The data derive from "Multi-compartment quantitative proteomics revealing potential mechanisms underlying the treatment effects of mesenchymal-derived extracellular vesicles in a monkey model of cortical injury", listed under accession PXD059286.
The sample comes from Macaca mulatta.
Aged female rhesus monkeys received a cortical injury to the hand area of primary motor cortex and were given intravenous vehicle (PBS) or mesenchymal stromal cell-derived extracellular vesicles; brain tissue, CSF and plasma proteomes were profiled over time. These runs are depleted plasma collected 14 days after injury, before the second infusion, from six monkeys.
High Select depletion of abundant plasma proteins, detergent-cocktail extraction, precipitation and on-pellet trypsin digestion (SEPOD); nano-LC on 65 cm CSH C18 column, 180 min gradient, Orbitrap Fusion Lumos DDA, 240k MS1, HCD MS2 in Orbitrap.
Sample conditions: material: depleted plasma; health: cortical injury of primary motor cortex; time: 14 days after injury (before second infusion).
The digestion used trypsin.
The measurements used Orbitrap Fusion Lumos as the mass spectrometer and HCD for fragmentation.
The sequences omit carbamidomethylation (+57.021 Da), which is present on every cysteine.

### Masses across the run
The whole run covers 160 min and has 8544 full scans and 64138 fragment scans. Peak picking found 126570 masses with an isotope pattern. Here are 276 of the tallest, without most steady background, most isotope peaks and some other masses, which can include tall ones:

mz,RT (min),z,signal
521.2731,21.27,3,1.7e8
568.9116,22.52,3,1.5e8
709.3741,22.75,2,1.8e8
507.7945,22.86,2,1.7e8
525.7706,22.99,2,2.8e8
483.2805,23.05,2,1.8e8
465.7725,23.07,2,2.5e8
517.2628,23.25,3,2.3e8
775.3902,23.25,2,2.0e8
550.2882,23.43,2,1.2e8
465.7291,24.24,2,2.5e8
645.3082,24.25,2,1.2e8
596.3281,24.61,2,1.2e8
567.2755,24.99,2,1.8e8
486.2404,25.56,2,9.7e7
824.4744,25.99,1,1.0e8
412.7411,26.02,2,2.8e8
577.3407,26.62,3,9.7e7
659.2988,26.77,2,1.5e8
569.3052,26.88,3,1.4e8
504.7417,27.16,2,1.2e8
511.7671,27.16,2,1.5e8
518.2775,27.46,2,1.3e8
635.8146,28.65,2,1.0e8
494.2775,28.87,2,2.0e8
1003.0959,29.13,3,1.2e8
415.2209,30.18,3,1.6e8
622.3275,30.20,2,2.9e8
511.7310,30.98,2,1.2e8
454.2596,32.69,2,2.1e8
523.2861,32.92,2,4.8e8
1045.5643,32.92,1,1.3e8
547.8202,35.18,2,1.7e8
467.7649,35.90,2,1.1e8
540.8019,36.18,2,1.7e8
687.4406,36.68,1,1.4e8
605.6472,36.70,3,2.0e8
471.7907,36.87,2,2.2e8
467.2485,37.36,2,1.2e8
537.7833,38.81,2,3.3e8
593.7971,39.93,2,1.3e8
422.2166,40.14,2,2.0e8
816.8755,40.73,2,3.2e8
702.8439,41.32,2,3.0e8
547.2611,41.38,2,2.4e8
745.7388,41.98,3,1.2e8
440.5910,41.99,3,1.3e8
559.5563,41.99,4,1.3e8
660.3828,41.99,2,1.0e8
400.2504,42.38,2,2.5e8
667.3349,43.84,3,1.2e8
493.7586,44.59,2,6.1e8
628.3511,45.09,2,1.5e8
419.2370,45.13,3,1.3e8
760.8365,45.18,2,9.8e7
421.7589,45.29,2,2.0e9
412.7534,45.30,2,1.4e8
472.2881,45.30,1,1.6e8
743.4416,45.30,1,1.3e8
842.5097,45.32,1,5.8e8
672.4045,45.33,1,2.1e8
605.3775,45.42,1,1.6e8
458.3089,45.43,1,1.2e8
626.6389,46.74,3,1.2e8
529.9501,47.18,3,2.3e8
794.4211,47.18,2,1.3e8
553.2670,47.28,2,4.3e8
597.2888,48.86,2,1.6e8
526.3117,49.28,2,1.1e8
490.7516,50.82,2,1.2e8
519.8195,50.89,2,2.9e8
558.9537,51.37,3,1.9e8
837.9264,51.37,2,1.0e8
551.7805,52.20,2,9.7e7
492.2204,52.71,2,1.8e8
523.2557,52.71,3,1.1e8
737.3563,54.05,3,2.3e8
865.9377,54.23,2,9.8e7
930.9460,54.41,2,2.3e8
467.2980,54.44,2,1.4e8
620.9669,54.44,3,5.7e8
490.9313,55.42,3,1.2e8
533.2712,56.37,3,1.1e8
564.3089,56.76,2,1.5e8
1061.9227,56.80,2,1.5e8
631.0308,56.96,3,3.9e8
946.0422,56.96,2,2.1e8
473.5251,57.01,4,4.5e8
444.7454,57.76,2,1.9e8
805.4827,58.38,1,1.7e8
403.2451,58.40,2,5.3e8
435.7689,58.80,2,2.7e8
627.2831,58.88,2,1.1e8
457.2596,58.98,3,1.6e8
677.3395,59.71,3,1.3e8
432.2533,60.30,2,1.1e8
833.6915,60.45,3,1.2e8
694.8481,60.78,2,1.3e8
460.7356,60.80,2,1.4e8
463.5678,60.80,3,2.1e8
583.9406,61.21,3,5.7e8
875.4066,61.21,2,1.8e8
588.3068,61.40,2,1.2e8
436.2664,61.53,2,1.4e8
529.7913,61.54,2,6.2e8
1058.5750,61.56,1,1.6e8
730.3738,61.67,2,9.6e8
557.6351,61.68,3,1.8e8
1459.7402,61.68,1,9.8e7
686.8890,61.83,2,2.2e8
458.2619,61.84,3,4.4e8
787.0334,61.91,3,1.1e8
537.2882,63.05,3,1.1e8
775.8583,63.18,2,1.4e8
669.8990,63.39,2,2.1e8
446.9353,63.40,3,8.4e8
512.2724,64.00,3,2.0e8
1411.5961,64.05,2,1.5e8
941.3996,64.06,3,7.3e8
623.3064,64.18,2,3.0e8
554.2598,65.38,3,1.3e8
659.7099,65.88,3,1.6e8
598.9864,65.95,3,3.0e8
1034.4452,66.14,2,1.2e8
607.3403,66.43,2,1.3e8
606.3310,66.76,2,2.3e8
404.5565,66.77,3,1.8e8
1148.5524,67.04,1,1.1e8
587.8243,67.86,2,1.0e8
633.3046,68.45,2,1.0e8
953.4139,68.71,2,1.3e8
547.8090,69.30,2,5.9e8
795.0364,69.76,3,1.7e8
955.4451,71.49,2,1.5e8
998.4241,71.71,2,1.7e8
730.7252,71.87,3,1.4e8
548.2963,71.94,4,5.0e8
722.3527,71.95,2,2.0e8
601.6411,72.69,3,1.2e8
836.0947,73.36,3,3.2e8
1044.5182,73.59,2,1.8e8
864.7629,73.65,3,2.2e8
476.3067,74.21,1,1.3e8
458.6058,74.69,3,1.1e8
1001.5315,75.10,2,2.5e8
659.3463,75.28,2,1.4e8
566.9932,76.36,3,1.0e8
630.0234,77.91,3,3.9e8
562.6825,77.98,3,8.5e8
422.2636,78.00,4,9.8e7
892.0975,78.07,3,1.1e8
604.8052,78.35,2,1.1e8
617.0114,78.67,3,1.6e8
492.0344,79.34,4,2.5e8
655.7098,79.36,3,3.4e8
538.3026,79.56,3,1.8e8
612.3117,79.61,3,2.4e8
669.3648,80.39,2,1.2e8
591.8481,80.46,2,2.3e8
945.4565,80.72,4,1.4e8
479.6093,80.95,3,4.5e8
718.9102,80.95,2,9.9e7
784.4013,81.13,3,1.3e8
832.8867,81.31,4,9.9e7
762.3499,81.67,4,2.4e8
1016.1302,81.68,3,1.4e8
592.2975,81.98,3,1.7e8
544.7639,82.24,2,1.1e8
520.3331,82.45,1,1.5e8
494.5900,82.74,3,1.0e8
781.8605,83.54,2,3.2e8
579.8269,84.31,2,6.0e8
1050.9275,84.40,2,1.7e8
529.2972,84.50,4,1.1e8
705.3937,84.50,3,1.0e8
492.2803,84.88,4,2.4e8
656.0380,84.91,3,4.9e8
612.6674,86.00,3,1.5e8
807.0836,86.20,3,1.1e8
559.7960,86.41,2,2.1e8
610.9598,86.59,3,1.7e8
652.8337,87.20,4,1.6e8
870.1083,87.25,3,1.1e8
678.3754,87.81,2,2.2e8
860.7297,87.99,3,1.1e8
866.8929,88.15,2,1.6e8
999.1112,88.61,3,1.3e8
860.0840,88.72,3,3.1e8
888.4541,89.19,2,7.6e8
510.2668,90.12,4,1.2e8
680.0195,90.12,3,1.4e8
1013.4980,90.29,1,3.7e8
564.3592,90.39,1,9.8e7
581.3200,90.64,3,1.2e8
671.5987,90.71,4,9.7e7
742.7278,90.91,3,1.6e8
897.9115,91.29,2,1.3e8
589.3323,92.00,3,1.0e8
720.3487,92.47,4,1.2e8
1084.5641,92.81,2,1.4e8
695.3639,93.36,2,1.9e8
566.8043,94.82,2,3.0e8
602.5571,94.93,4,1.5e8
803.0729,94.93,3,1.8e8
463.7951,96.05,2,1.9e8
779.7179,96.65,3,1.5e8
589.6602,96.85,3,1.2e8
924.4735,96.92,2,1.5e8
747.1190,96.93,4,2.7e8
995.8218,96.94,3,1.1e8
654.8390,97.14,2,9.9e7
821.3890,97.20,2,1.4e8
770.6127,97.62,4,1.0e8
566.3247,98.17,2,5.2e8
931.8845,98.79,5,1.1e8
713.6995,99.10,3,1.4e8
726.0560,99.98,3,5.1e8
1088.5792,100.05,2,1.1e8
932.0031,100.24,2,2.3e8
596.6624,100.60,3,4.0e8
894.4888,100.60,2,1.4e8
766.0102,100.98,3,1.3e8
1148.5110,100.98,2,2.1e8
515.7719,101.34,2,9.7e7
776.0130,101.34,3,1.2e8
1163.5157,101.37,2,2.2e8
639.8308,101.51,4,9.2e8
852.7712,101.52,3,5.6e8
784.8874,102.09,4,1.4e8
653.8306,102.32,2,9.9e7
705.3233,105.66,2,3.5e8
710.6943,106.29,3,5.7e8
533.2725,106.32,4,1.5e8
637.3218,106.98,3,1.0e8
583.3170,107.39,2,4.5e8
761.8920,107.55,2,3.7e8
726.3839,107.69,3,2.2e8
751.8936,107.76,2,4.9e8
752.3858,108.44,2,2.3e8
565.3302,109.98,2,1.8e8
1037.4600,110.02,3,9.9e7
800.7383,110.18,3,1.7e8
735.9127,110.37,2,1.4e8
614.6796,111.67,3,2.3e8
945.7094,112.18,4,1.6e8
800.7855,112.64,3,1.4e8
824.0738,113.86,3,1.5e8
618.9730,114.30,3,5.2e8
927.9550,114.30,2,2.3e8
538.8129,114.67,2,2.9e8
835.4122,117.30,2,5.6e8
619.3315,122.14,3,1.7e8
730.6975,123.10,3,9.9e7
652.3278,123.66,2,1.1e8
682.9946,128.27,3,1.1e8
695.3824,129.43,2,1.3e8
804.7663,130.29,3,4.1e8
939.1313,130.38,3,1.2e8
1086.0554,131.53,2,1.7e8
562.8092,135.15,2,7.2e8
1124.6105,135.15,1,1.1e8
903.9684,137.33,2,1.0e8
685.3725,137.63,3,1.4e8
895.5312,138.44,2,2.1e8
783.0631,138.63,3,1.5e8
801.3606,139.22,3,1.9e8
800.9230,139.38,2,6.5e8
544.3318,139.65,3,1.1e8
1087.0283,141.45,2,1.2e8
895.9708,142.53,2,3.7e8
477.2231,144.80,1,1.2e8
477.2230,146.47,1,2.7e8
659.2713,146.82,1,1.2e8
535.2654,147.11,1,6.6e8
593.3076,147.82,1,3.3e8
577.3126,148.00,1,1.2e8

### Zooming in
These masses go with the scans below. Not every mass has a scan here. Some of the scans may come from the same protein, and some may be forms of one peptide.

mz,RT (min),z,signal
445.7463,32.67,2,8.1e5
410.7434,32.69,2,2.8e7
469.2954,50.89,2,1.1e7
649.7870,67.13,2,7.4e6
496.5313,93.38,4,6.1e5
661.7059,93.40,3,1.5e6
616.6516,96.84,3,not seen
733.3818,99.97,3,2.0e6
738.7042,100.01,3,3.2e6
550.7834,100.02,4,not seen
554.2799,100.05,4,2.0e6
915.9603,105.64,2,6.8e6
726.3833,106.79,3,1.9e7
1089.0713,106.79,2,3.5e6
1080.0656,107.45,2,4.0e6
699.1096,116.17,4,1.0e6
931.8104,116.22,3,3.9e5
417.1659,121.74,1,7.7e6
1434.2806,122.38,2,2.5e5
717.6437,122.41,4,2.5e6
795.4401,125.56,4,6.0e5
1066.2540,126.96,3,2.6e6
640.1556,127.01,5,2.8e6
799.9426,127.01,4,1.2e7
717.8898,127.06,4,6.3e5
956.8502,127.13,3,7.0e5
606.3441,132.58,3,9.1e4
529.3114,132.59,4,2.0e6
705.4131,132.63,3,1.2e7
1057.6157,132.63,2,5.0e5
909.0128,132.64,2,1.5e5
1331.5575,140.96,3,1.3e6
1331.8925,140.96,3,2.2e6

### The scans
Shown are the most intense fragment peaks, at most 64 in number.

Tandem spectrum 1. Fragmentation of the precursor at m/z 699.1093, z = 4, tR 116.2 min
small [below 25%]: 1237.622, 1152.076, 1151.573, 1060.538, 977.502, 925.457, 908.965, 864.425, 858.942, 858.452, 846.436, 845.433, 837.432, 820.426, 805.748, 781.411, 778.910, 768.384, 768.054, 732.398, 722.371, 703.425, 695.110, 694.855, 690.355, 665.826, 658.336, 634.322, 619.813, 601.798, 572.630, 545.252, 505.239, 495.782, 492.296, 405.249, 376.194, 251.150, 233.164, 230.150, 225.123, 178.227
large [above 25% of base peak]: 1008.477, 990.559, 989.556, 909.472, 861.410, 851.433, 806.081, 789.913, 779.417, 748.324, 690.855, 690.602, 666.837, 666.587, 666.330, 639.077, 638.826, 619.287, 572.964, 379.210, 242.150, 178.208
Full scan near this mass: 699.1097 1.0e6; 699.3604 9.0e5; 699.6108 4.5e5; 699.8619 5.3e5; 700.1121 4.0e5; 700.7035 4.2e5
Possible peptides:
- LQHLENELTHDIITKFLENENSR (confidence 99%)
From: Alpha-1-antitrypsin (SERPINA1, F6U0C8)
Identified fragments: 225.123: b_2-NH3+; 230.150: int(TK); 242.150: b_2+; 251.150: int(HL); 376.194: y_3+; 379.210: b_3+; 492.296: b_4+; 505.239: y_4+; 572.630: y_14+++; 572.964: y_14+++ M+1; 619.287: y_5+; 638.826: y_21++++; 639.077: y_21++++ M+1; 665.826: b_11++; 666.330: b_11++ M+1; 666.837: b_11++ M+2; 694.855: parent-NH3++++; 695.110: parent-NH3++++ M+1; 722.371: b_12++; 732.398: y_12++; 748.324: y_6+; 768.054: y_19+++; 768.384: y_19+++ M+1; 778.910: b_13++; 779.417: b_13++ M+1; 789.913: y_13++; 805.748: y_20+++; 806.081: y_20+++ M+1; 820.426: b_14-H2O++; 851.433: y_21+++; 861.410: y_7+; 864.425: b_7+; 908.965: y_15++; 909.472: y_15++ M+1; 977.502: b_8+; 1008.477: y_8+; 1060.538: b_9-H2O+; 1151.573: y_19++; 1152.076: y_19++ M+1; 1237.622: y_10+

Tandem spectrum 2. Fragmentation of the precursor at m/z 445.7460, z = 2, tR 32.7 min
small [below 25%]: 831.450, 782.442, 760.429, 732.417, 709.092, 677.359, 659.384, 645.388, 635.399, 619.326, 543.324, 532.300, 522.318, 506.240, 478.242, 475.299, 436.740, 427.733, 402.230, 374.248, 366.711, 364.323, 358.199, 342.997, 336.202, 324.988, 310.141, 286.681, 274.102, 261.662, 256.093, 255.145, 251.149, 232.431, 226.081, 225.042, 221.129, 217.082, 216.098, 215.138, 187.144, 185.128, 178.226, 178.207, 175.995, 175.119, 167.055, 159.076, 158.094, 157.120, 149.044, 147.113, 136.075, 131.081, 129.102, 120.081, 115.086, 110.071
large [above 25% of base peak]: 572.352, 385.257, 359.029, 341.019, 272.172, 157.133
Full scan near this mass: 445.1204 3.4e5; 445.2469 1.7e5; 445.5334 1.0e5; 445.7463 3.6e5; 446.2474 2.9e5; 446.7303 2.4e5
Possible peptides:
- SAN[-17.0265]LHLPR (confidence 90%)
From: Alpha-1-antitrypsin (SERPINA1, F6U0C8)
Identified fragments: 110.071: H immonium; 131.081: a_2+; 158.094: y_1-NH3+; 159.076: b_2+; 175.119: y_1+; 255.145: y_2-NH3+; 256.093: b_3+; 261.662: y_4++; 272.172: y_2+; 358.199: y_6-NH3++; 366.711: y_6++; 385.257: y_3+; 402.230: y_7++; 436.740: parent-H2O++; 478.242: a_5+; 506.240: b_5+; 522.318: y_4+; 619.326: b_6+; 635.399: y_5+; 732.417: y_6+

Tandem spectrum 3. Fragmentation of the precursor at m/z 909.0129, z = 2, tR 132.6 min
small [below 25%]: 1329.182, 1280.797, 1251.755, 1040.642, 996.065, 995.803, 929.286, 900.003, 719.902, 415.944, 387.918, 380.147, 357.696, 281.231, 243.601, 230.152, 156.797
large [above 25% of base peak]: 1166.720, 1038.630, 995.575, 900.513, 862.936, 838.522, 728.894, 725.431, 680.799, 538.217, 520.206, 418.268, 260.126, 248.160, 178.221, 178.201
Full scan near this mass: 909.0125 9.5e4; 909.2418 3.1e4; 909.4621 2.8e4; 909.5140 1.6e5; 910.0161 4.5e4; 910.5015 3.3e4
Possible peptides:
- TGTYDLKTVLGHLGITK (confidence 99%)
From: Alpha-1-antitrypsin (SERPINA1, F6U0C8)
Identified fragments: 230.152: y_2-H2O+; 248.160: y_2+; 260.126: b_3+; 380.147: int(TYD); 418.268: y_4+; 520.206: b_5-H2O+; 538.217: b_5+; 719.902: b_14-H2O++; 725.431: y_7+; 728.894: b_14++; 838.522: y_8+; 900.003: parent-H2O++; 900.513: parent-NH3++; 1038.630: y_10+; 1166.720: y_11+

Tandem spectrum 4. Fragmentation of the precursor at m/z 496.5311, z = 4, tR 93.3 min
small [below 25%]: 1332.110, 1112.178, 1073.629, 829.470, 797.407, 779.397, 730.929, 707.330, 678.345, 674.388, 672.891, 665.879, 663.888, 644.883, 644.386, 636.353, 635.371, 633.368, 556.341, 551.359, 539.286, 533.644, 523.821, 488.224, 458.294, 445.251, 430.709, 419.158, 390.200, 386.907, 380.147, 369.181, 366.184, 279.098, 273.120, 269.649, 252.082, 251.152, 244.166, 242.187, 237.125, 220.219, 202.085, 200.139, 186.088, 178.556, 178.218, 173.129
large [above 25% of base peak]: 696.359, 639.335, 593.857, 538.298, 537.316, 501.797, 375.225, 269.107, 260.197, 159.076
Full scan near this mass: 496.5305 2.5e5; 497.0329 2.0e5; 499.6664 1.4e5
Possible peptides:
- SANLHLPRLAITGTYDLK (confidence 99%)
From: Alpha-1-antitrypsin (SERPINA1, F6U0C8)
Identified fragments: 159.076: b_2+; 186.088: int(AN); 242.187: y_2-H2O+; 251.152: int(LH); 260.197: y_2+; 269.649: y_4++; 273.120: b_3+; 279.098: int(YD); 369.181: b_4-NH3+; 375.225: y_3+; 380.147: int(TYD); 390.200: y_7-H2O++; 445.251: b_8++; 501.797: b_9++; 537.316: b_10++; 593.857: b_11++; 635.371: b_12-H2O++; 636.353: b_6+; 639.335: y_5+; 644.386: b_12++; 644.883: b_12++ M+1; 663.888: b_13-H2O++; 665.879: y_12-NH3++; 672.891: b_13++; 674.388: y_12++; 678.345: y_6-H2O+; 696.359: y_6+; 730.929: y_13++; 779.397: y_7-H2O+; 797.407: y_7+; 1073.629: b_10+

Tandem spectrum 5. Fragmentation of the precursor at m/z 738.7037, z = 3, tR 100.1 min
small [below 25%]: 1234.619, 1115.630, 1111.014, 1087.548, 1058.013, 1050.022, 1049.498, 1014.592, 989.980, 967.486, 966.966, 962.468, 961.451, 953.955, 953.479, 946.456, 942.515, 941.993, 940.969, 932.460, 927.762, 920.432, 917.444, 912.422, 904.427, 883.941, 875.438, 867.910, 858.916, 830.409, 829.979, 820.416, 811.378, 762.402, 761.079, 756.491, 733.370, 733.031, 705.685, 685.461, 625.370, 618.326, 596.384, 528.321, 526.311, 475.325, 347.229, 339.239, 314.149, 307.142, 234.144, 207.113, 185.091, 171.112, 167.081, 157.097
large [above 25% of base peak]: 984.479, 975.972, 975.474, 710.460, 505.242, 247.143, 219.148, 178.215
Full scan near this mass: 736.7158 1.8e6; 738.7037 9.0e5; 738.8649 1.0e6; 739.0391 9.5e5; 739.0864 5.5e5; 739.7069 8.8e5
Possible peptides:
- VFSNGADLSGITEEAPLKLSK with a calcium ion in place of two protons (+37.947 Da); the site is not settled (confidence 90%)
From: Alpha-1-antitrypsin (SERPINA1, F6U0C8)
Identified fragments: 171.112: int(GI); 219.148: a_2+; 234.144: y_2+; 247.143: b_2+; 339.239: int(PLK); 347.229: y_3+; 475.325: y_4+; 505.242: b_5+; 685.461: y_6+; 705.685: y_20+++; 733.031: parent-NH3+++; 733.370: parent-NH3+++ M+1; 756.491: y_7+; 875.438: y_17-NH3++; 883.941: y_17++; 932.460: y_18-NH3++; 940.969: y_18++; 975.474: y_19-H2O++; 975.972: y_19-NH3++; 984.479: y_19++; 1014.592: y_9+; 1049.498: y_20-NH3++; 1058.013: y_20++; 1115.630: y_10+

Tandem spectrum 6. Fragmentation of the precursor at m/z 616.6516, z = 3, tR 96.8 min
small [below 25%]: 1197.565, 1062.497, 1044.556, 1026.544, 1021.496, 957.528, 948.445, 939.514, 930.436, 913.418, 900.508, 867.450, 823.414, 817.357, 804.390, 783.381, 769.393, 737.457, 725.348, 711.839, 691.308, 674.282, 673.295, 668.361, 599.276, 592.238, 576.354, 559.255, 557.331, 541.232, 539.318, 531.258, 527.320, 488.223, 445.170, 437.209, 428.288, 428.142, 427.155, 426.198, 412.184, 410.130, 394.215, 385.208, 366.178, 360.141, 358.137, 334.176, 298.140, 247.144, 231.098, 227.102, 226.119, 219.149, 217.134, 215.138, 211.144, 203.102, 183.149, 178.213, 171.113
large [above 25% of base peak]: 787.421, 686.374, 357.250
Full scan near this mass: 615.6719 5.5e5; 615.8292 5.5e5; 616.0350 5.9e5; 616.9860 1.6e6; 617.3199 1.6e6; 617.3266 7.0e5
Possible peptides:
- VFSNGADLSGITEEAPLK (confidence 99%)
From: Alpha-1-antitrypsin (SERPINA1, F6U0C8)
Identified fragments: 171.113: int(GI); 183.149: int(PL-CO); 203.102: int(TE-CO); 211.144: int(PL); 215.138: int(IT); 219.149: a_2+; 231.098: int(TE); 247.144: b_2+; 298.140: int(EAP); 334.176: b_3+; 357.250: y_3+; 358.137: int(NGAD); 360.141: int(TEE); 385.208: y_7-H2O++; 394.215: y_7++; 428.288: y_4+; 539.318: y_5-H2O+; 557.331: y_5+; 559.255: b_6-NH3+; 668.361: y_6-H2O+; 673.295: b_7-H2O+; 674.282: b_7-NH3+; 686.374: y_6+; 691.308: b_7+; 787.421: y_7+; 804.390: b_8+; 900.508: y_8+; 930.436: b_10-H2O+; 939.514: y_9-H2O+; 948.445: b_10+; 957.528: y_9+; 1026.544: y_10-H2O+; 1044.556: y_10+

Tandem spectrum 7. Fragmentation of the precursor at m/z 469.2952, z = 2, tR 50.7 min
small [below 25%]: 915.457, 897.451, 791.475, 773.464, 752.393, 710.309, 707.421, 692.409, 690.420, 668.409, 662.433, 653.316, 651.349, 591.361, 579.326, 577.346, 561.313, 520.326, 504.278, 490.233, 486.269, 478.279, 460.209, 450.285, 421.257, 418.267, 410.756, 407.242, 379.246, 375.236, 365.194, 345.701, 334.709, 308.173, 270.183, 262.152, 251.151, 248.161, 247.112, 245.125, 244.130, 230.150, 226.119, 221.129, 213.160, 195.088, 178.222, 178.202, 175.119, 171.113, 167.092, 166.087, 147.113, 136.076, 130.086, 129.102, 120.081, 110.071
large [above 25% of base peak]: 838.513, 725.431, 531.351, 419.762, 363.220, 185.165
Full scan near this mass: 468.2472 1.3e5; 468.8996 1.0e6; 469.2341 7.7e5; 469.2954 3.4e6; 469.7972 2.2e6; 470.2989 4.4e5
Against scan 3, this peptide measures about 879.44 Da lighter. The peaks in common include that scan's y_2+, y_4+, y_7+ and y_8+.
Possible peptides:
- VLGHLGITK (confidence 99%)
From: Alpha-1-antitrypsin (SERPINA1, F6U0C8)
Identified fragments: 110.071: H immonium; 129.102: y_1-H2O+; 130.086: y_1-NH3+; 147.113: y_1+; 167.092: int(GH-CO); 171.113: int(LG); 185.165: a_2+; 195.088: int(GH); 213.160: b_2+; 230.150: y_2-H2O+; 248.161: y_2+; 251.151: int(HL); 270.183: b_3+; 308.173: int(LGH); 334.709: y_6++; 363.220: y_7++; 365.194: int(GHLG); 379.246: a_4+; 407.242: b_4+; 410.756: y_8-H2O++; 418.267: y_4+; 419.762: y_8++; 421.257: int(LGHL); 520.326: b_5+; 531.351: y_5+; 577.346: b_6+; 668.409: y_6+; 707.421: y_7-H2O+; 725.431: y_7+; 773.464: b_8-H2O+; 791.475: b_8+; 838.513: y_8+

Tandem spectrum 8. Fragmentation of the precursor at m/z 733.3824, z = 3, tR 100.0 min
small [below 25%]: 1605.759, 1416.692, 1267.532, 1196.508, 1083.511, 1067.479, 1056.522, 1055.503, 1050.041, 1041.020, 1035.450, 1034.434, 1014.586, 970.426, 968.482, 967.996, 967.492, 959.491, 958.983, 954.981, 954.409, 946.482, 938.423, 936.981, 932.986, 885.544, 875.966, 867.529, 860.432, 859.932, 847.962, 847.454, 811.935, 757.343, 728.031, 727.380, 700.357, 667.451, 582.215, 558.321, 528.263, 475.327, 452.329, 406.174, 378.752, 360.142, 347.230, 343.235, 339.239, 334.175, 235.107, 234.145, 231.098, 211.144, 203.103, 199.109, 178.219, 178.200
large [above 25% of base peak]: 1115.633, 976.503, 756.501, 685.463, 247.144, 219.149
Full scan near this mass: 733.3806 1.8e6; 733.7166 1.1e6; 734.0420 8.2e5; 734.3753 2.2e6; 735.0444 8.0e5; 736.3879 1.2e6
Compared with scan 5, this peptide measures about 15.96 Da lighter. The peaks in common include that scan's b_2+, y_2+, y_3+, y_4+, y_6+, y_7+, y_9+ and y_10+. Moved by the same mass, divided by the ion's charge: that scan's y_17++ to 875.966, y_18++ to 932.986, y_19++ to 976.503, y_20++ to 1050.041, y_20+++ to 700.357.
Possible peptides:
- VFSNGADLSGITEEAPLKLSK + a sodium ion in place of a proton (+21.982 Da) (site open) (confidence 90%)
From: Alpha-1-antitrypsin (SERPINA1, F6U0C8)
Identified fragments: 203.103: int(TE-CO); 211.144: int(PL); 219.149: a_2+; 231.098: int(TE); 234.145: y_2+; 235.107: int(FS); 247.144: b_2+; 334.175: b_3+; 339.239: int(PLK); 343.235: y_6++; 347.230: y_3+; 360.142: int(TEE); 378.752: y_7++; 406.174: int(FSNG); 475.327: y_4+; 558.321: y_10++; 667.451: y_6-H2O+; 685.463: y_6+; 700.357: y_20+++; 727.380: parent-H2O+++; 756.501: y_7+; 811.935: y_15++; 847.454: y_16++; 847.962: y_16++ M+1; 867.529: y_8-H2O+; 875.966: y_17++; 885.544: y_8+; 932.986: y_18++; 967.492: y_19-H2O++; 967.996: y_19-NH3++; 970.426: b_10+; 976.503: y_19++; 1014.586: y_9+; 1050.041: y_20++; 1083.511: b_11+; 1115.633: y_10+

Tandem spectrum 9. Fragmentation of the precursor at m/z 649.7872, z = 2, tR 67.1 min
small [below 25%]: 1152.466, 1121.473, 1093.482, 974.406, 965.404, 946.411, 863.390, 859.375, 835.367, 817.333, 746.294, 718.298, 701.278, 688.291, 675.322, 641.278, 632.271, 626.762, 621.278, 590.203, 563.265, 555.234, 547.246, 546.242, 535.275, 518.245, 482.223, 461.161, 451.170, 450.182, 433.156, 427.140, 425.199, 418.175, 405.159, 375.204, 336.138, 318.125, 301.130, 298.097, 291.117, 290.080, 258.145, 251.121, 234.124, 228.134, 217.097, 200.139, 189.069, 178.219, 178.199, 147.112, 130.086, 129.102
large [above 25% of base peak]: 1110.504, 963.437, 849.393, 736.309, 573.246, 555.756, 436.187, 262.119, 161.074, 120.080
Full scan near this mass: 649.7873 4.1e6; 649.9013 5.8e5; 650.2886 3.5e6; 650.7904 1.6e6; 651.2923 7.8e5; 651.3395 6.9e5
Possible peptides:
- GMFNIYHCEK (confidence 99%)
From: Alpha-1-antitrypsin (SERPINA1, F6U0C8)
Identified fragments: 120.080: F immonium; 129.102: y_1-H2O+; 130.086: y_1-NH3+; 147.112: y_1+; 161.074: a_2+; 189.069: b_2+; 200.139: int(NI-CO); 228.134: int(NI); 234.124: int(FN-CO); 258.145: y_2-H2O+; 262.119: int(FN); 290.080: int(CE); 298.097: int(HC); 301.130: int(YH); 318.125: b_3-H2O+; 336.138: b_3+; 375.204: int(FNI); 418.175: y_3-H2O+; 425.199: y_6++; 427.140: int(HCE); 433.156: b_4-NH3+; 436.187: y_3+; 450.182: b_4+; 461.161: int(YHC); 482.223: y_7++; 546.242: b_5-NH3+; 547.246: y_8-NH3++; 555.234: y_4-H2O+; 555.756: y_8++; 563.265: b_5+; 573.246: y_4+; 590.203: int(YHCE); 621.278: y_9++; 641.278: parent-NH3++; 718.298: y_5-H2O+; 736.309: y_5+; 849.393: y_6+; 863.390: b_7+; 946.411: y_7-NH3+; 963.437: y_7+; 1093.482: y_8-NH3+; 1110.504: y_8+; 1152.466: b_9+

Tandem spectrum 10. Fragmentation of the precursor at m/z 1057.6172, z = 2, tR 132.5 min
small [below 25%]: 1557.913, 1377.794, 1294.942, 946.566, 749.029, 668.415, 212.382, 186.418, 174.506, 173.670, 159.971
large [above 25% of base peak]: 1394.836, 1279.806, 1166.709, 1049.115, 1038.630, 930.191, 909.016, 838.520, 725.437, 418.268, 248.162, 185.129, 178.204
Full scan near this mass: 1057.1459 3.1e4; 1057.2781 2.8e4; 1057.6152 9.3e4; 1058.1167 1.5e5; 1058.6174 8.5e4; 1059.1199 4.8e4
Compared with scan 3, the neutral mass is about 297.21 Da heavier. The two peak together, so the shorter may have broken off the longer in the ion source. Recurring here: scan 3's y_2+, y_4+, y_7+, y_8+, y_10+ and y_11+.
Possible peptides:
- LAITGTYDLKTVLGHLGITK (confidence 99%)
From: Alpha-1-antitrypsin (SERPINA1, F6U0C8)
Identified fragments: 185.129: b_2+; 248.162: y_2+; 418.268: y_4+; 668.415: y_6+; 725.437: y_7+; 838.520: y_8+; 909.016: y_17++; 1038.630: y_10+; 1049.115: parent-NH3++; 1166.709: y_11+; 1279.806: y_12+; 1377.794: y_13-NH3+; 1394.836: y_13+; 1557.913: y_14+

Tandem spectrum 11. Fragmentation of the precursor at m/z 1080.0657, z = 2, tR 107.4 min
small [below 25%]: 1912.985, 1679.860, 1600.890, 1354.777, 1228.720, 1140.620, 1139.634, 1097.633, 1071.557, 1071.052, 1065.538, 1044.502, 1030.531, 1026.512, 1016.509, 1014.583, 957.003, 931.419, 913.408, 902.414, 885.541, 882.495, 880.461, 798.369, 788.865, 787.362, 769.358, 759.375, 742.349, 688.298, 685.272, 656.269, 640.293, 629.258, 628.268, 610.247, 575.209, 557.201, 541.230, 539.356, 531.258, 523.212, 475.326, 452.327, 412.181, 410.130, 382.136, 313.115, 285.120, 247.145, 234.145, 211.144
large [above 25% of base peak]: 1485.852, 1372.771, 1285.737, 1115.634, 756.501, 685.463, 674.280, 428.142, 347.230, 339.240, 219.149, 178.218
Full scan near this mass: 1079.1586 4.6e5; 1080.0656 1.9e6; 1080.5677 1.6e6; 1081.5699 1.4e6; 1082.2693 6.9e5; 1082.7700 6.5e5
Relative to scan 8, the neutral mass is about 39.01 Da lighter. The peaks in common include scan 8's y_2+, y_3+, y_4+, y_6+, y_7+, y_8+, y_9+ and y_10+. Moved by the same mass, divided by the ion's charge: that scan's b_10+ to 931.419, b_11+ to 1044.502, y_19++ to 957.003, y_20++ to 1030.531.
Possible peptides:
- VFSN[-17.0265]GADLSGITEEAPLKLSK (confidence 70%)
From: Alpha-1-antitrypsin (SERPINA1, F6U0C8), if the peptide is right
Identified fragments: 211.144: int(PL); 219.149: a_2+; 234.145: y_2+; 247.145: b_2+; 313.115: int(SN[-17.0265]GA); 339.240: int(PLK); 347.230: y_3+; 452.327: int(PLKL); 475.326: y_4+; 539.356: int(PLKLS); 656.269: b_7-H2O+; 674.280: b_7+; 685.463: y_6+; 756.501: y_7+; 769.358: b_8-H2O+; 787.362: b_8+; 885.541: y_8+; 913.408: b_10-H2O+; 931.419: b_10+; 957.003: y_19++; 1014.583: y_9+; 1016.509: a_11+; 1030.531: y_20++; 1044.502: b_11+; 1071.052: parent-H2O++; 1071.557: parent-NH3++; 1097.633: y_10-H2O+; 1115.634: y_10+; 1228.720: y_11+; 1285.737: y_12+; 1354.777: y_13-H2O+; 1372.771: y_13+; 1485.852: y_14+; 1600.890: y_15+; 1912.985: y_19+

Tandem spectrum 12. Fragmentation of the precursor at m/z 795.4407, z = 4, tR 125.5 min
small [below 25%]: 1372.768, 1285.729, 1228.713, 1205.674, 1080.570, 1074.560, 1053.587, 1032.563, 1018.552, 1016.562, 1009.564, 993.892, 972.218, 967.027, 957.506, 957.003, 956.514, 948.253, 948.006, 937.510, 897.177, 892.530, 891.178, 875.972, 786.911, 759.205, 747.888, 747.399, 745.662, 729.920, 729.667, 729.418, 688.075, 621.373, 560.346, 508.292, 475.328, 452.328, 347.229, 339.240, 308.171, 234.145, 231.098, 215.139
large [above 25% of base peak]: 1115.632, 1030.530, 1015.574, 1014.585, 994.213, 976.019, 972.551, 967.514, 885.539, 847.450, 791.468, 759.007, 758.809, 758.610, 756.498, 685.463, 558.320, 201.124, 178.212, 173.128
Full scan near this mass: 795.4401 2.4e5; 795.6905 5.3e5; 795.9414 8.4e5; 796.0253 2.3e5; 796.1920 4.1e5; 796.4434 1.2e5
Relative to scan 5, this peptide measures about 964.64 Da heavier. Shared peaks include that scan's y_2+, y_3+, y_4+, y_6+, y_7+, y_9+ and y_10+.
Possible peptides:
- TVLGHLGITKVFSN[-17.0265]GADLSGITEEAPLKLSK (confidence 70%)
From: Alpha-1-antitrypsin (SERPINA1, F6U0C8), if the peptide is right
Identified fragments: 173.128: a_2+; 201.124: b_2+; 215.139: int(IT); 231.098: int(TE); 234.145: y_2+; 308.171: int(LGH); 339.240: int(PLK); 347.229: y_3+; 475.328: y_4+; 508.292: b_5+; 558.320: y_10++; 560.346: b_11++; 621.373: b_6+; 685.463: y_6+; 756.498: y_7+; 791.468: b_8+; 847.450: b_17++; 885.539: y_8+; 892.530: b_9+; 957.003: y_19++; 957.506: y_19++ M+1; 967.514: b_20-NH3++; 976.019: b_20++; 1014.585: y_9+; 1030.530: y_20++; 1032.563: b_21++; 1074.560: b_22-NH3++; 1115.632: y_10+; 1228.713: y_11+; 1285.729: y_12+; 1372.768: y_13+

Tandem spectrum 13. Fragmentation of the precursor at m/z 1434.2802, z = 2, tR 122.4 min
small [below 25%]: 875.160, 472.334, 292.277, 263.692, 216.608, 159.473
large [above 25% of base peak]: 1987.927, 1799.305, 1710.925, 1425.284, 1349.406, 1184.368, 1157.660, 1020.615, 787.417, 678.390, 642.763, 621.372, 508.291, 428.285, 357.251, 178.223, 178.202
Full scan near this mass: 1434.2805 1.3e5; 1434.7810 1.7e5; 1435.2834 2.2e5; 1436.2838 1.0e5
Relative to scan 6, the neutral mass is about 1019.61 Da heavier. The peaks in common include that scan's y_3+, y_4+ and y_7+. Moved by the same mass: that scan's b_7+ to 1710.925 (b_17+ here).
Possible peptides:
- TVLGHLGITKVFSNGADLSGITEEAPLK (confidence 90%)
From: Alpha-1-antitrypsin (SERPINA1, F6U0C8)
Identified fragments: 357.251: y_3+; 428.285: y_4+; 508.291: b_5+; 621.372: b_6+; 678.390: b_7+; 787.417: y_7+; 1020.615: b_10+; 1157.660: y_11+; 1425.284: parent-H2O++; 1710.925: b_17+

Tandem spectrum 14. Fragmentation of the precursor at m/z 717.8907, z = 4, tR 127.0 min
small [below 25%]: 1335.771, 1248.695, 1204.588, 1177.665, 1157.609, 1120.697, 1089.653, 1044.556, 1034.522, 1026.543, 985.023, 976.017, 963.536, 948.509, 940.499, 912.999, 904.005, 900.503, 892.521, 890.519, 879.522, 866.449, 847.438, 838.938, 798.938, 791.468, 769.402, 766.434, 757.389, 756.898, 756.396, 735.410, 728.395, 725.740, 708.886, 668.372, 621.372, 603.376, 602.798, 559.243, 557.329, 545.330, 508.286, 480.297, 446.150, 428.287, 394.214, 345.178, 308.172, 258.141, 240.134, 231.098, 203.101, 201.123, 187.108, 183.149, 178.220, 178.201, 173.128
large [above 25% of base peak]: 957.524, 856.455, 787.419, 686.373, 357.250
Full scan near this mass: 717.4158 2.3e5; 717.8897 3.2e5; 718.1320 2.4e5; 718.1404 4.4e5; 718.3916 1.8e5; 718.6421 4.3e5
Relative to scan 13, the neutral mass is about 0.99 Da heavier. Recurring here: scan 13's b_5+, b_6+, y_3+, y_4+ and y_7+.
Possible peptides:
- TVLGHLGITKVFSN[+0.9840]GADLSGITEEAPLK (confidence 95%)
From: Alpha-1-antitrypsin (SERPINA1, F6U0C8)
Identified fragments: 173.128: a_2+; 201.123: b_2+; 203.101: int(TE-CO); 231.098: int(TE); 308.172: int(LGH); 357.250: y_3+; 394.214: y_7++; 428.287: y_4+; 508.286: b_5+; 557.329: y_5+; 621.372: b_6+; 686.373: y_6+; 728.395: b_22+++; 769.402: y_7-H2O+; 787.419: y_7+; 798.938: b_16++; 856.455: b_17++; 892.521: b_9+; 900.503: y_8+; 912.999: b_18++; 940.499: y_9-NH3+; 957.524: y_9+; 976.017: b_20-H2O++; 985.023: b_20++; 1026.543: y_10-H2O+; 1044.556: y_10+; 1335.771: b_13-H2O+

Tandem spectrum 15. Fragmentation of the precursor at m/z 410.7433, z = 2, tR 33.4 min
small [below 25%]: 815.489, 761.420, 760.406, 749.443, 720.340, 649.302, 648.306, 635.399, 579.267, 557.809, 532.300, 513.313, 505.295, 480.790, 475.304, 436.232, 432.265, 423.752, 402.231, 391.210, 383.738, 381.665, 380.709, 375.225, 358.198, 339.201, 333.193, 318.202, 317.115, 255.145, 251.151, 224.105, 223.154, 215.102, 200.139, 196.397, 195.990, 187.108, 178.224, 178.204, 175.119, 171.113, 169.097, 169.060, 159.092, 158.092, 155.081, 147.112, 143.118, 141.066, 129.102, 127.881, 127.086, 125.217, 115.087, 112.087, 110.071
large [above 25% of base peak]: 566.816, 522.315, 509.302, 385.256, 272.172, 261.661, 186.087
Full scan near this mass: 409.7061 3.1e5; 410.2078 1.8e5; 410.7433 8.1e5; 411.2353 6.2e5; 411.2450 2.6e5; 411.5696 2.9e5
Relative to scan 2, this peptide measures about 70.01 Da lighter. The two peak together, so the shorter may have broken off the longer in the ion source. The peaks in common include scan 2's y_1+, y_2+, y_3+, y_4+, y_4++ and y_5+. Shifted by that mass: scan 2's b_3+ to 186.087 (b_2+ here), b_5+ to 436.232 (b_4+ here).
Possible peptides:
- ANLHLPR (confidence 99%)
From: Alpha-1-antitrypsin (SERPINA1, F6U0C8)
Identified fragments: 110.071: H immonium; 112.087: R-NH3 immonium; 158.092: a_2+; 169.060: b_2-NH3+; 175.119: y_1+; 186.087: b_2+; 223.154: int(LH-CO); 251.151: int(LH); 255.145: y_2-NH3+; 261.661: y_4++; 272.172: y_2+; 318.202: y_5++; 375.225: y_6++; 385.256: y_3+; 402.231: parent-NH3++; 436.232: b_4+; 522.315: y_4+; 635.399: y_5+; 749.443: y_6+

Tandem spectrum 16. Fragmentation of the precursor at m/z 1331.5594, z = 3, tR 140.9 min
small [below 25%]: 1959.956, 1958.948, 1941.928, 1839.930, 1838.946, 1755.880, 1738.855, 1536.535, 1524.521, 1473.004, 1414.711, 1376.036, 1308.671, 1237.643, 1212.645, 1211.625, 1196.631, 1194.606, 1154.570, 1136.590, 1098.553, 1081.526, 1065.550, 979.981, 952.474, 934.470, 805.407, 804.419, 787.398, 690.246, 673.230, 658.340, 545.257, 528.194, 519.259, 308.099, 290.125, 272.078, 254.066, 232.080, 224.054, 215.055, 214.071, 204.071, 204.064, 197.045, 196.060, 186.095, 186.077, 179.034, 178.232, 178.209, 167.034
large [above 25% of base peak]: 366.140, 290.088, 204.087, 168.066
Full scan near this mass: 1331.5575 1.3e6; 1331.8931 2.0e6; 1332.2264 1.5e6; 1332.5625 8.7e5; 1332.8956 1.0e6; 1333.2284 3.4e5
Possible peptides:
- YLGN[+2236.7623]ATAIFFLPDEGK (confidence 90%)
From: Alpha-1-antitrypsin (SERPINA1, F6U0C8)
Identified fragments: 168.066: oxonium HexNAc-2H2O; 186.077: oxonium HexNAc-H2O; 204.087: oxonium HexNAc; 290.088: oxonium NeuGc-H2O; 308.099: oxonium NeuGc; 366.140: oxonium HexHexNAc; 519.259: b_5+; 528.194: oxonium Hex2HexNAc; 545.257: y_5+; 658.340: y_6+; 787.398: b_8-NH3+; 804.419: b_8+; 805.407: y_7+; 934.470: b_9-NH3+; 952.474: y_8+; 979.981: Y1++; 1065.550: y_9+; 1081.526: b_10-NH3+; 1098.553: b_10+; 1136.590: y_10+; 1194.606: b_11-NH3+; 1211.625: b_11+; 1237.643: y_11+; 1308.671: y_12+; 1755.880: Y0+; 1958.948: Y1+; 1959.956: Y1+ M+1

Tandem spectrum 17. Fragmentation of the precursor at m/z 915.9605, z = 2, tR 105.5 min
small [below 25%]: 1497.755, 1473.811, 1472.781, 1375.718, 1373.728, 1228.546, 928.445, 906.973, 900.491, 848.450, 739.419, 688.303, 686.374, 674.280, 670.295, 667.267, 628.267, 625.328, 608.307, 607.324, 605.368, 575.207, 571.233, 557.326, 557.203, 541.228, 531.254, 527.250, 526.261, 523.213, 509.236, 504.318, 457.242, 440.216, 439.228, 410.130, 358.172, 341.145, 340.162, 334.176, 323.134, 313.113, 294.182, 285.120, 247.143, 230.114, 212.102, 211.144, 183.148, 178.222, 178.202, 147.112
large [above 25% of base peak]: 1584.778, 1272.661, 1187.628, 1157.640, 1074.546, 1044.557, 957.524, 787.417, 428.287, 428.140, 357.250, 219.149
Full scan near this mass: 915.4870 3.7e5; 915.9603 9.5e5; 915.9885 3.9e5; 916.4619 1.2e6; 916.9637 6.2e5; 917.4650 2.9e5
Relative to scan 6, the neutral mass is about 17.03 Da lighter. Recurring here: scan 6's y_3+, y_4+, y_5+, y_6+, y_7+, y_8+, y_9+ and y_10+. Shifted by that mass: scan 6's b_7+ to 674.280.
Possible peptides:
- VFSN[-17.0265]GADLSGITEEAPLK (confidence 70%)
From: Alpha-1-antitrypsin (SERPINA1, F6U0C8), if the peptide is right
Identified fragments: 147.112: y_1+; 183.148: int(PL-CO); 211.144: int(PL); 219.149: a_2+; 247.143: b_2+; 313.113: int(SN[-17.0265]GA); 334.176: b_3+; 357.250: y_3+; 428.287: y_4+; 557.326: y_5+; 674.280: b_7+; 686.374: y_6+; 787.417: y_7+; 900.491: y_8+; 957.524: y_9+; 1044.557: y_10+; 1157.640: y_11+; 1272.661: y_12+; 1497.755: y_15+; 1584.778: y_16+

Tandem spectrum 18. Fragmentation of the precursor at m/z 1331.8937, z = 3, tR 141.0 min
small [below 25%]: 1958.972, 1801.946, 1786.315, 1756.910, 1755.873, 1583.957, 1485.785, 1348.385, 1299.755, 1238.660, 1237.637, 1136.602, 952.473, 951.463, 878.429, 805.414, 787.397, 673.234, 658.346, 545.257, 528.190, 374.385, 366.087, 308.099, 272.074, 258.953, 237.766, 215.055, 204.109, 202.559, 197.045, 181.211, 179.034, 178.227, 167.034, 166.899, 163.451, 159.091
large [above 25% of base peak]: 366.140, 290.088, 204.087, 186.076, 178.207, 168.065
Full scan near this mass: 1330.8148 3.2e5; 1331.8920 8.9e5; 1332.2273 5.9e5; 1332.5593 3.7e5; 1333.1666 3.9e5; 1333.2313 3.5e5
Possible peptides:
- YLGN[+2236.7623]ATAIFFLPDEGK with an M+1 precursor (confidence 90%)
From: Alpha-1-antitrypsin (SERPINA1, F6U0C8)
Identified fragments: 168.065: oxonium HexNAc-2H2O; 186.076: oxonium HexNAc-H2O; 204.087: oxonium HexNAc; 290.088: oxonium NeuGc-H2O; 308.099: oxonium NeuGc; 366.140: oxonium HexHexNAc; 528.190: oxonium Hex2HexNAc; 545.257: y_5+; 658.346: y_6+; 787.397: b_8-NH3+; 805.414: y_7+; 952.473: y_8+; 1136.602: y_10+; 1237.637: y_11+; 1755.873: Y0+; 1958.972: Y1+

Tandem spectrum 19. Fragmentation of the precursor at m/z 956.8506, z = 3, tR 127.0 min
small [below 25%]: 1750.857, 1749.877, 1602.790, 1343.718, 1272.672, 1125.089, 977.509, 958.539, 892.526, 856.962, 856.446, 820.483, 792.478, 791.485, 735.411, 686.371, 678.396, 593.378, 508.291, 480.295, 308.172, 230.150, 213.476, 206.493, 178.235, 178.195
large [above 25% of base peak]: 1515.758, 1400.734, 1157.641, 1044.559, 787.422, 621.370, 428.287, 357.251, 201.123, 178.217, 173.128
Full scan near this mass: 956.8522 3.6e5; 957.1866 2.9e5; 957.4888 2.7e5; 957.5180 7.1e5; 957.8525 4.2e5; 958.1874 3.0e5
Same neutral mass as scan 14, at another charge and at about the same time. Recurring here: that scan's b_6+, b_9+, b_17++, y_3+, y_4+, y_6+, y_7+ and y_10+.
Possible peptides:
- TVLGHLGITKVFSN[+0.9840]GADLSGITEEAPLK (confidence 95%)
From: Alpha-1-antitrypsin (SERPINA1, F6U0C8)
Identified fragments: 173.128: a_2+; 201.123: b_2+; 230.150: int(TK); 308.172: int(LGH); 357.251: y_3+; 428.287: y_4+; 480.295: a_5+; 508.291: b_5+; 593.378: a_6+; 621.370: b_6+; 678.396: b_7+; 686.371: y_6+; 787.422: y_7+; 791.485: b_8+; 856.446: b_17++; 892.526: b_9+; 1044.559: y_10+; 1157.641: y_11+; 1272.672: y_12+; 1343.718: y_13+; 1400.734: y_14+; 1515.758: y_15+; 1602.790: y_16+; 1749.877: y_17+

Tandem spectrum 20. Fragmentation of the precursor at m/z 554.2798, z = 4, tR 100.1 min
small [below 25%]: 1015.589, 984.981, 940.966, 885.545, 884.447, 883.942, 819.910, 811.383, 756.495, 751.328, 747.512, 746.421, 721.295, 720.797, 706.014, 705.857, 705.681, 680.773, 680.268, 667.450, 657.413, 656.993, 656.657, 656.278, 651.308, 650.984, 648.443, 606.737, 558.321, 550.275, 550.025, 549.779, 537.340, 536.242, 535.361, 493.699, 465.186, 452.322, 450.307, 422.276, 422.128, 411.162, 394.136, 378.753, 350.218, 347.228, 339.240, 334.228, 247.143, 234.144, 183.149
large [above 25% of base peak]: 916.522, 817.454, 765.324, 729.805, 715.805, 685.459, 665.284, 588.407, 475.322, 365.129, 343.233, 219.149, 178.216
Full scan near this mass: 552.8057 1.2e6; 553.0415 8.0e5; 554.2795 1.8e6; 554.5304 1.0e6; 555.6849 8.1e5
The same neutral mass as scan 5, at another charge and at about the same time. The peaks in common include that scan's y_2+, y_3+, y_4+, y_6+, y_7+, y_17++, y_18++ and y_20+++.
Possible peptides:
- VFSNGADLSGITEEAPLKLSK + a calcium ion in place of two protons (+37.947 Da) (site open) (confidence 90%)
From: Alpha-1-antitrypsin (SERPINA1, F6U0C8)
Identified fragments: 219.149: a_2+; 234.144: y_2+; 247.143: b_2+; 334.228: y_6-H2O++; 339.240: int(PLK); 343.233: y_6++; 347.228: y_3+; 378.753: y_7++; 452.322: int(PLKL); 475.322: y_4+; 549.779: parent-H2O++++; 550.025: parent-NH3++++; 550.275: parent-NH3++++ M+1; 558.321: y_10++; 588.407: y_5+; 656.657: y_19+++; 656.993: y_19+++ M+1; 667.450: y_6-H2O+; 685.459: y_6+; 705.681: y_20+++; 706.014: y_20+++ M+1; 756.495: y_7+; 819.910: y_15++; 883.942: y_17++; 884.447: y_17++ M+1; 885.545: y_8+; 940.966: y_18++

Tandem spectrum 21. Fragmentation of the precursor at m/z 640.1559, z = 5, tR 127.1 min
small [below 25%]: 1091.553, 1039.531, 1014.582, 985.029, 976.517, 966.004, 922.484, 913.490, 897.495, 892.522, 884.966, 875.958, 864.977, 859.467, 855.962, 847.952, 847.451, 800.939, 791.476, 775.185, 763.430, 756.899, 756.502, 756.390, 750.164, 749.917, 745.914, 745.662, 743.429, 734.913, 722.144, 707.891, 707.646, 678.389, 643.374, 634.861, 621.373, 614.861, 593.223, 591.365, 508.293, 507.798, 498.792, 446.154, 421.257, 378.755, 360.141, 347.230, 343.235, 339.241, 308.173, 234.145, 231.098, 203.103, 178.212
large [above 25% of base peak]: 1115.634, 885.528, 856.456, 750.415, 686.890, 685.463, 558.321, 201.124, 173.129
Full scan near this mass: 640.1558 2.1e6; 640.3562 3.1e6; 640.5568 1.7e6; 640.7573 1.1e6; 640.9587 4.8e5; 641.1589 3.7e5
Against scan 14, the neutral mass is about 328.21 Da heavier. Recurring here: that scan's b_2+, b_5+, b_6+, b_9+, b_17++ and b_20++. Shifted by that mass: that scan's y_3+ to 685.463 (y_6+ here), y_4+ to 756.502 (y_7+ here), y_5+ to 885.528 (y_8+ here), y_6+ to 1014.582 (y_9+ here), y_7+ to 1115.634 (y_10+ here).
Possible peptides:
- TVLGHLGITKVFSN[+0.9840]GADLSGITEEAPLKLSK (confidence 98%)
From: Alpha-1-antitrypsin (SERPINA1, F6U0C8)
Identified fragments: 173.129: a_2+; 201.124: b_2+; 203.103: int(TE-CO); 231.098: int(TE); 234.145: y_2+; 308.173: int(LGH); 339.241: int(PLK); 343.235: y_6++; 347.230: y_3+; 360.141: int(TEE); 378.755: y_7++; 421.257: int(LGHL); 498.792: y_9-H2O++; 507.798: y_9++; 508.293: b_5+; 558.321: y_10++; 614.861: y_11++; 621.373: b_6+; 634.861: y_12-NH3++; 643.374: y_12++; 678.389: b_7+; 685.463: y_6+; 686.890: y_13++; 734.913: b_14++; 743.429: y_14++; 756.502: y_7+; 763.430: b_15++; 791.476: b_8+; 800.939: y_15++; 847.451: b_17-H2O++; 847.952: b_17-NH3++; 855.962: y_17-H2O++; 856.456: b_17++; 859.467: y_25+++; 864.977: y_17++; 885.528: y_8+; 892.522: b_9+; 913.490: y_18-H2O++; 922.484: y_18++; 966.004: y_19++; 976.517: b_20-NH3++; 985.029: b_20++; 1014.582: y_9+; 1039.531: y_20++; 1115.634: y_10+

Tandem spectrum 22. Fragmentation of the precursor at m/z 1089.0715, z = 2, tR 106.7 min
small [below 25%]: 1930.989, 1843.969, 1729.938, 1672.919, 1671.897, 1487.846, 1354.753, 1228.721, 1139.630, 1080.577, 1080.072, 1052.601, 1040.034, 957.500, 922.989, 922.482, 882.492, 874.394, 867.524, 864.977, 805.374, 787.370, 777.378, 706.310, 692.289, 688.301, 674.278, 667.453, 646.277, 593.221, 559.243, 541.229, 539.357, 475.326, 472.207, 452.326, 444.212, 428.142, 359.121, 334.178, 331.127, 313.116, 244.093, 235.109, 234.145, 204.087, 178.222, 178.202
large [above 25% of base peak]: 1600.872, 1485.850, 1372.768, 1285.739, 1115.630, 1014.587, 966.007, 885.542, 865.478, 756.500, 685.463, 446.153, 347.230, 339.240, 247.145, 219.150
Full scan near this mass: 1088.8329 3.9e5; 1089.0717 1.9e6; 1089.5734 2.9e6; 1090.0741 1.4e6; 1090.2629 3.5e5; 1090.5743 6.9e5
Against scan 21, this peptide measures about 1019.61 Da lighter. Recurring here: that scan's y_6+, y_7+, y_8+, y_9+, y_10+, y_17++, y_18++ and y_19++.
Possible peptides:
- VFSN[+0.9840]GADLSGITEEAPLKLSK (confidence 95%)
From: Alpha-1-antitrypsin (SERPINA1, F6U0C8)
Identified fragments: 219.150: a_2+; 234.145: y_2+; 235.109: int(FS); 244.093: int(N[+0.9840]GA); 247.145: b_2+; 331.127: int(SN[+0.9840]GA); 334.178: b_3+; 339.240: int(PLK); 347.230: y_3+; 359.121: int(N[+0.9840]GAD); 452.326: int(PLKL); 475.326: y_4+; 539.357: int(PLKLS); 667.453: y_6-H2O+; 674.278: b_7-H2O+; 685.463: y_6+; 692.289: b_7+; 756.500: y_7+; 777.378: a_8+; 787.370: b_8-H2O+; 805.374: b_8+; 864.977: y_17++; 865.478: y_17++ M+1; 867.524: y_8-H2O+; 874.394: b_9-H2O+; 885.542: y_8+; 922.482: y_18++; 922.989: y_18++ M+1; 957.500: y_19-NH3++; 966.007: y_19++; 1014.587: y_9+; 1080.072: parent-H2O++; 1080.577: parent-H2O++ M+1; 1115.630: y_10+; 1228.721: y_11+; 1285.739: y_12+; 1354.753: y_13-H2O+; 1372.768: y_13+; 1485.850: y_14+; 1600.872: y_15+; 1843.969: y_18+; 1930.989: y_19+

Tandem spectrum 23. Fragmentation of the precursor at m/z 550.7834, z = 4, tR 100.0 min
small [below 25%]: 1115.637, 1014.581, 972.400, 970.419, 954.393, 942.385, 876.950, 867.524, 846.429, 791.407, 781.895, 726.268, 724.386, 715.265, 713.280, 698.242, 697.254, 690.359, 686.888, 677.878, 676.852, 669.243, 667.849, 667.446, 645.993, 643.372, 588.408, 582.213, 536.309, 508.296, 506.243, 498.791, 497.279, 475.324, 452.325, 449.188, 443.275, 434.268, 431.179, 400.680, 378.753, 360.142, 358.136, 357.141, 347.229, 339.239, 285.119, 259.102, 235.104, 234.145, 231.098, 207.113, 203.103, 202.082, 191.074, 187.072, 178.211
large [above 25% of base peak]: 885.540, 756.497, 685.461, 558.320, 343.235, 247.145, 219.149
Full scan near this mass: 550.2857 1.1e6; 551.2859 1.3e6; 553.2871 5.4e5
Against scan 8, the neutral mass is about 1.98 Da heavier. Shared peaks include scan 8's y_6+, y_6++, y_7+, y_7++, y_8+, y_9+, y_10+ and y_10++. Shifted by that mass, divided by the ion's charge: scan 8's b_10+ to 972.400, y_17++ to 876.950.
Possible peptides:
- VFSNGADLSGITEEAPLKLSK, carrying an aluminium ion in place of three protons (+23.958 Da) at an undetermined site (confidence 90%)
From: Alpha-1-antitrypsin (SERPINA1, F6U0C8)
Identified fragments: 202.082: int(SN); 203.103: int(TE-CO); 219.149: a_2+; 231.098: int(TE); 234.145: y_2+; 247.145: b_2+; 259.102: int(SNG); 339.239: int(PLK); 343.235: y_6++; 347.229: y_3+; 360.142: int(TEE); 378.753: y_7++; 431.179: int(TEEA); 434.268: y_8-H2O++; 443.275: y_8++; 452.325: int(PLKL); 475.324: y_4+; 498.791: y_9-H2O++; 558.320: y_10++; 588.408: y_5+; 643.372: y_12++; 667.446: y_6-H2O+; 677.878: y_13-H2O++; 685.461: y_6+; 686.888: y_13++; 697.254: b_7-H2O+; 698.242: b_7-NH3+; 715.265: b_7+; 756.497: y_7+; 867.524: y_8-H2O+; 876.950: y_17++; 885.540: y_8+; 954.393: b_10-H2O+; 972.400: b_10+; 1014.581: y_9+; 1115.637: y_10+

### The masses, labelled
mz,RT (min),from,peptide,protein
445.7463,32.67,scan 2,SAN[-17.0265]LHLPR,SERPINA1
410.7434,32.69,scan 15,ANLHLPR,SERPINA1
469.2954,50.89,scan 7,VLGHLGITK,SERPINA1
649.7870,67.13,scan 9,GMFNIYHCEK,SERPINA1
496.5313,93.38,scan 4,SANLHLPRLAITGTYDLK,SERPINA1
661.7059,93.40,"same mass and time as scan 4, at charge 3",SANLHLPRLAITGTYDLK,SERPINA1
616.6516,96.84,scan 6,VFSNGADLSGITEEAPLK,SERPINA1
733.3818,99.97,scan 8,"VFSNGADLSGITEEAPLKLSK, carrying a sodium ion in place of a proton (+21.982 Da) at an undetermined site",SERPINA1
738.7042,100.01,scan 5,"VFSNGADLSGITEEAPLKLSK, carrying a calcium ion in place of two protons (+37.947 Da) at an undetermined site",SERPINA1
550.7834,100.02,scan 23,VFSNGADLSGITEEAPLKLSK with an aluminium ion in place of three protons (+23.958 Da); the site is not settled,SERPINA1
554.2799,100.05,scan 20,VFSNGADLSGITEEAPLKLSK with a calcium ion in place of two protons (+37.947 Da); the site is not settled,SERPINA1
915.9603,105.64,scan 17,VFSN[-17.0265]GADLSGITEEAPLK (uncertain),"SERPINA1, if the peptide is right"
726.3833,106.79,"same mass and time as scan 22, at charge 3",VFSN[+0.9840]GADLSGITEEAPLKLSK,SERPINA1
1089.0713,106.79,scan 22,VFSN[+0.9840]GADLSGITEEAPLKLSK,SERPINA1
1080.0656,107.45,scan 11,VFSN[-17.0265]GADLSGITEEAPLKLSK (uncertain),"SERPINA1, if the peptide is right"
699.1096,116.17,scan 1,LQHLENELTHDIITKFLENENSR,SERPINA1
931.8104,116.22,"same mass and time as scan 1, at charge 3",LQHLENELTHDIITKFLENENSR,SERPINA1
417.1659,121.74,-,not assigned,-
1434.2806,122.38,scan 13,TVLGHLGITKVFSNGADLSGITEEAPLK,SERPINA1
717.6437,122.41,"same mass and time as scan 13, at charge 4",TVLGHLGITKVFSNGADLSGITEEAPLK,SERPINA1
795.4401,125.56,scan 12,TVLGHLGITKVFSN[-17.0265]GADLSGITEEAPLKLSK (uncertain),"SERPINA1, if the peptide is right"
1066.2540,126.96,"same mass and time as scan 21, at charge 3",TVLGHLGITKVFSN[+0.9840]GADLSGITEEAPLKLSK,SERPINA1
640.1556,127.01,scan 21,TVLGHLGITKVFSN[+0.9840]GADLSGITEEAPLKLSK,SERPINA1
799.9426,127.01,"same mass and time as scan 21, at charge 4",TVLGHLGITKVFSN[+0.9840]GADLSGITEEAPLKLSK,SERPINA1
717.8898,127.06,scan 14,TVLGHLGITKVFSN[+0.9840]GADLSGITEEAPLK,SERPINA1
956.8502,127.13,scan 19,TVLGHLGITKVFSN[+0.9840]GADLSGITEEAPLK,SERPINA1
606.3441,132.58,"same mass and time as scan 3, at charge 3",TGTYDLKTVLGHLGITK,SERPINA1
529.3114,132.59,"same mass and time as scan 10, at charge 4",LAITGTYDLKTVLGHLGITK,SERPINA1
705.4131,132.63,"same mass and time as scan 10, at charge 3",LAITGTYDLKTVLGHLGITK,SERPINA1
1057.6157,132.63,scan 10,LAITGTYDLKTVLGHLGITK,SERPINA1
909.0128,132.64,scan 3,TGTYDLKTVLGHLGITK,SERPINA1
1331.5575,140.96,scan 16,YLGN[+2236.7623]ATAIFFLPDEGK,SERPINA1
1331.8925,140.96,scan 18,YLGN[+2236.7623]ATAIFFLPDEGK with an M+1 precursor,SERPINA1

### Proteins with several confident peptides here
- Scans 1, 2, 3, 4, 5, 6, 7, 8, 9, 10, 13, 14, 15, 16, 18, 19, 20, 21, 22 and 23: 13 peptides of Alpha-1-antitrypsin (SERPINA1, F6U0C8). These scans cover residues 289-298 and 308-395 of its 458 residues. Scans 11, 12 and 17 may belong here too.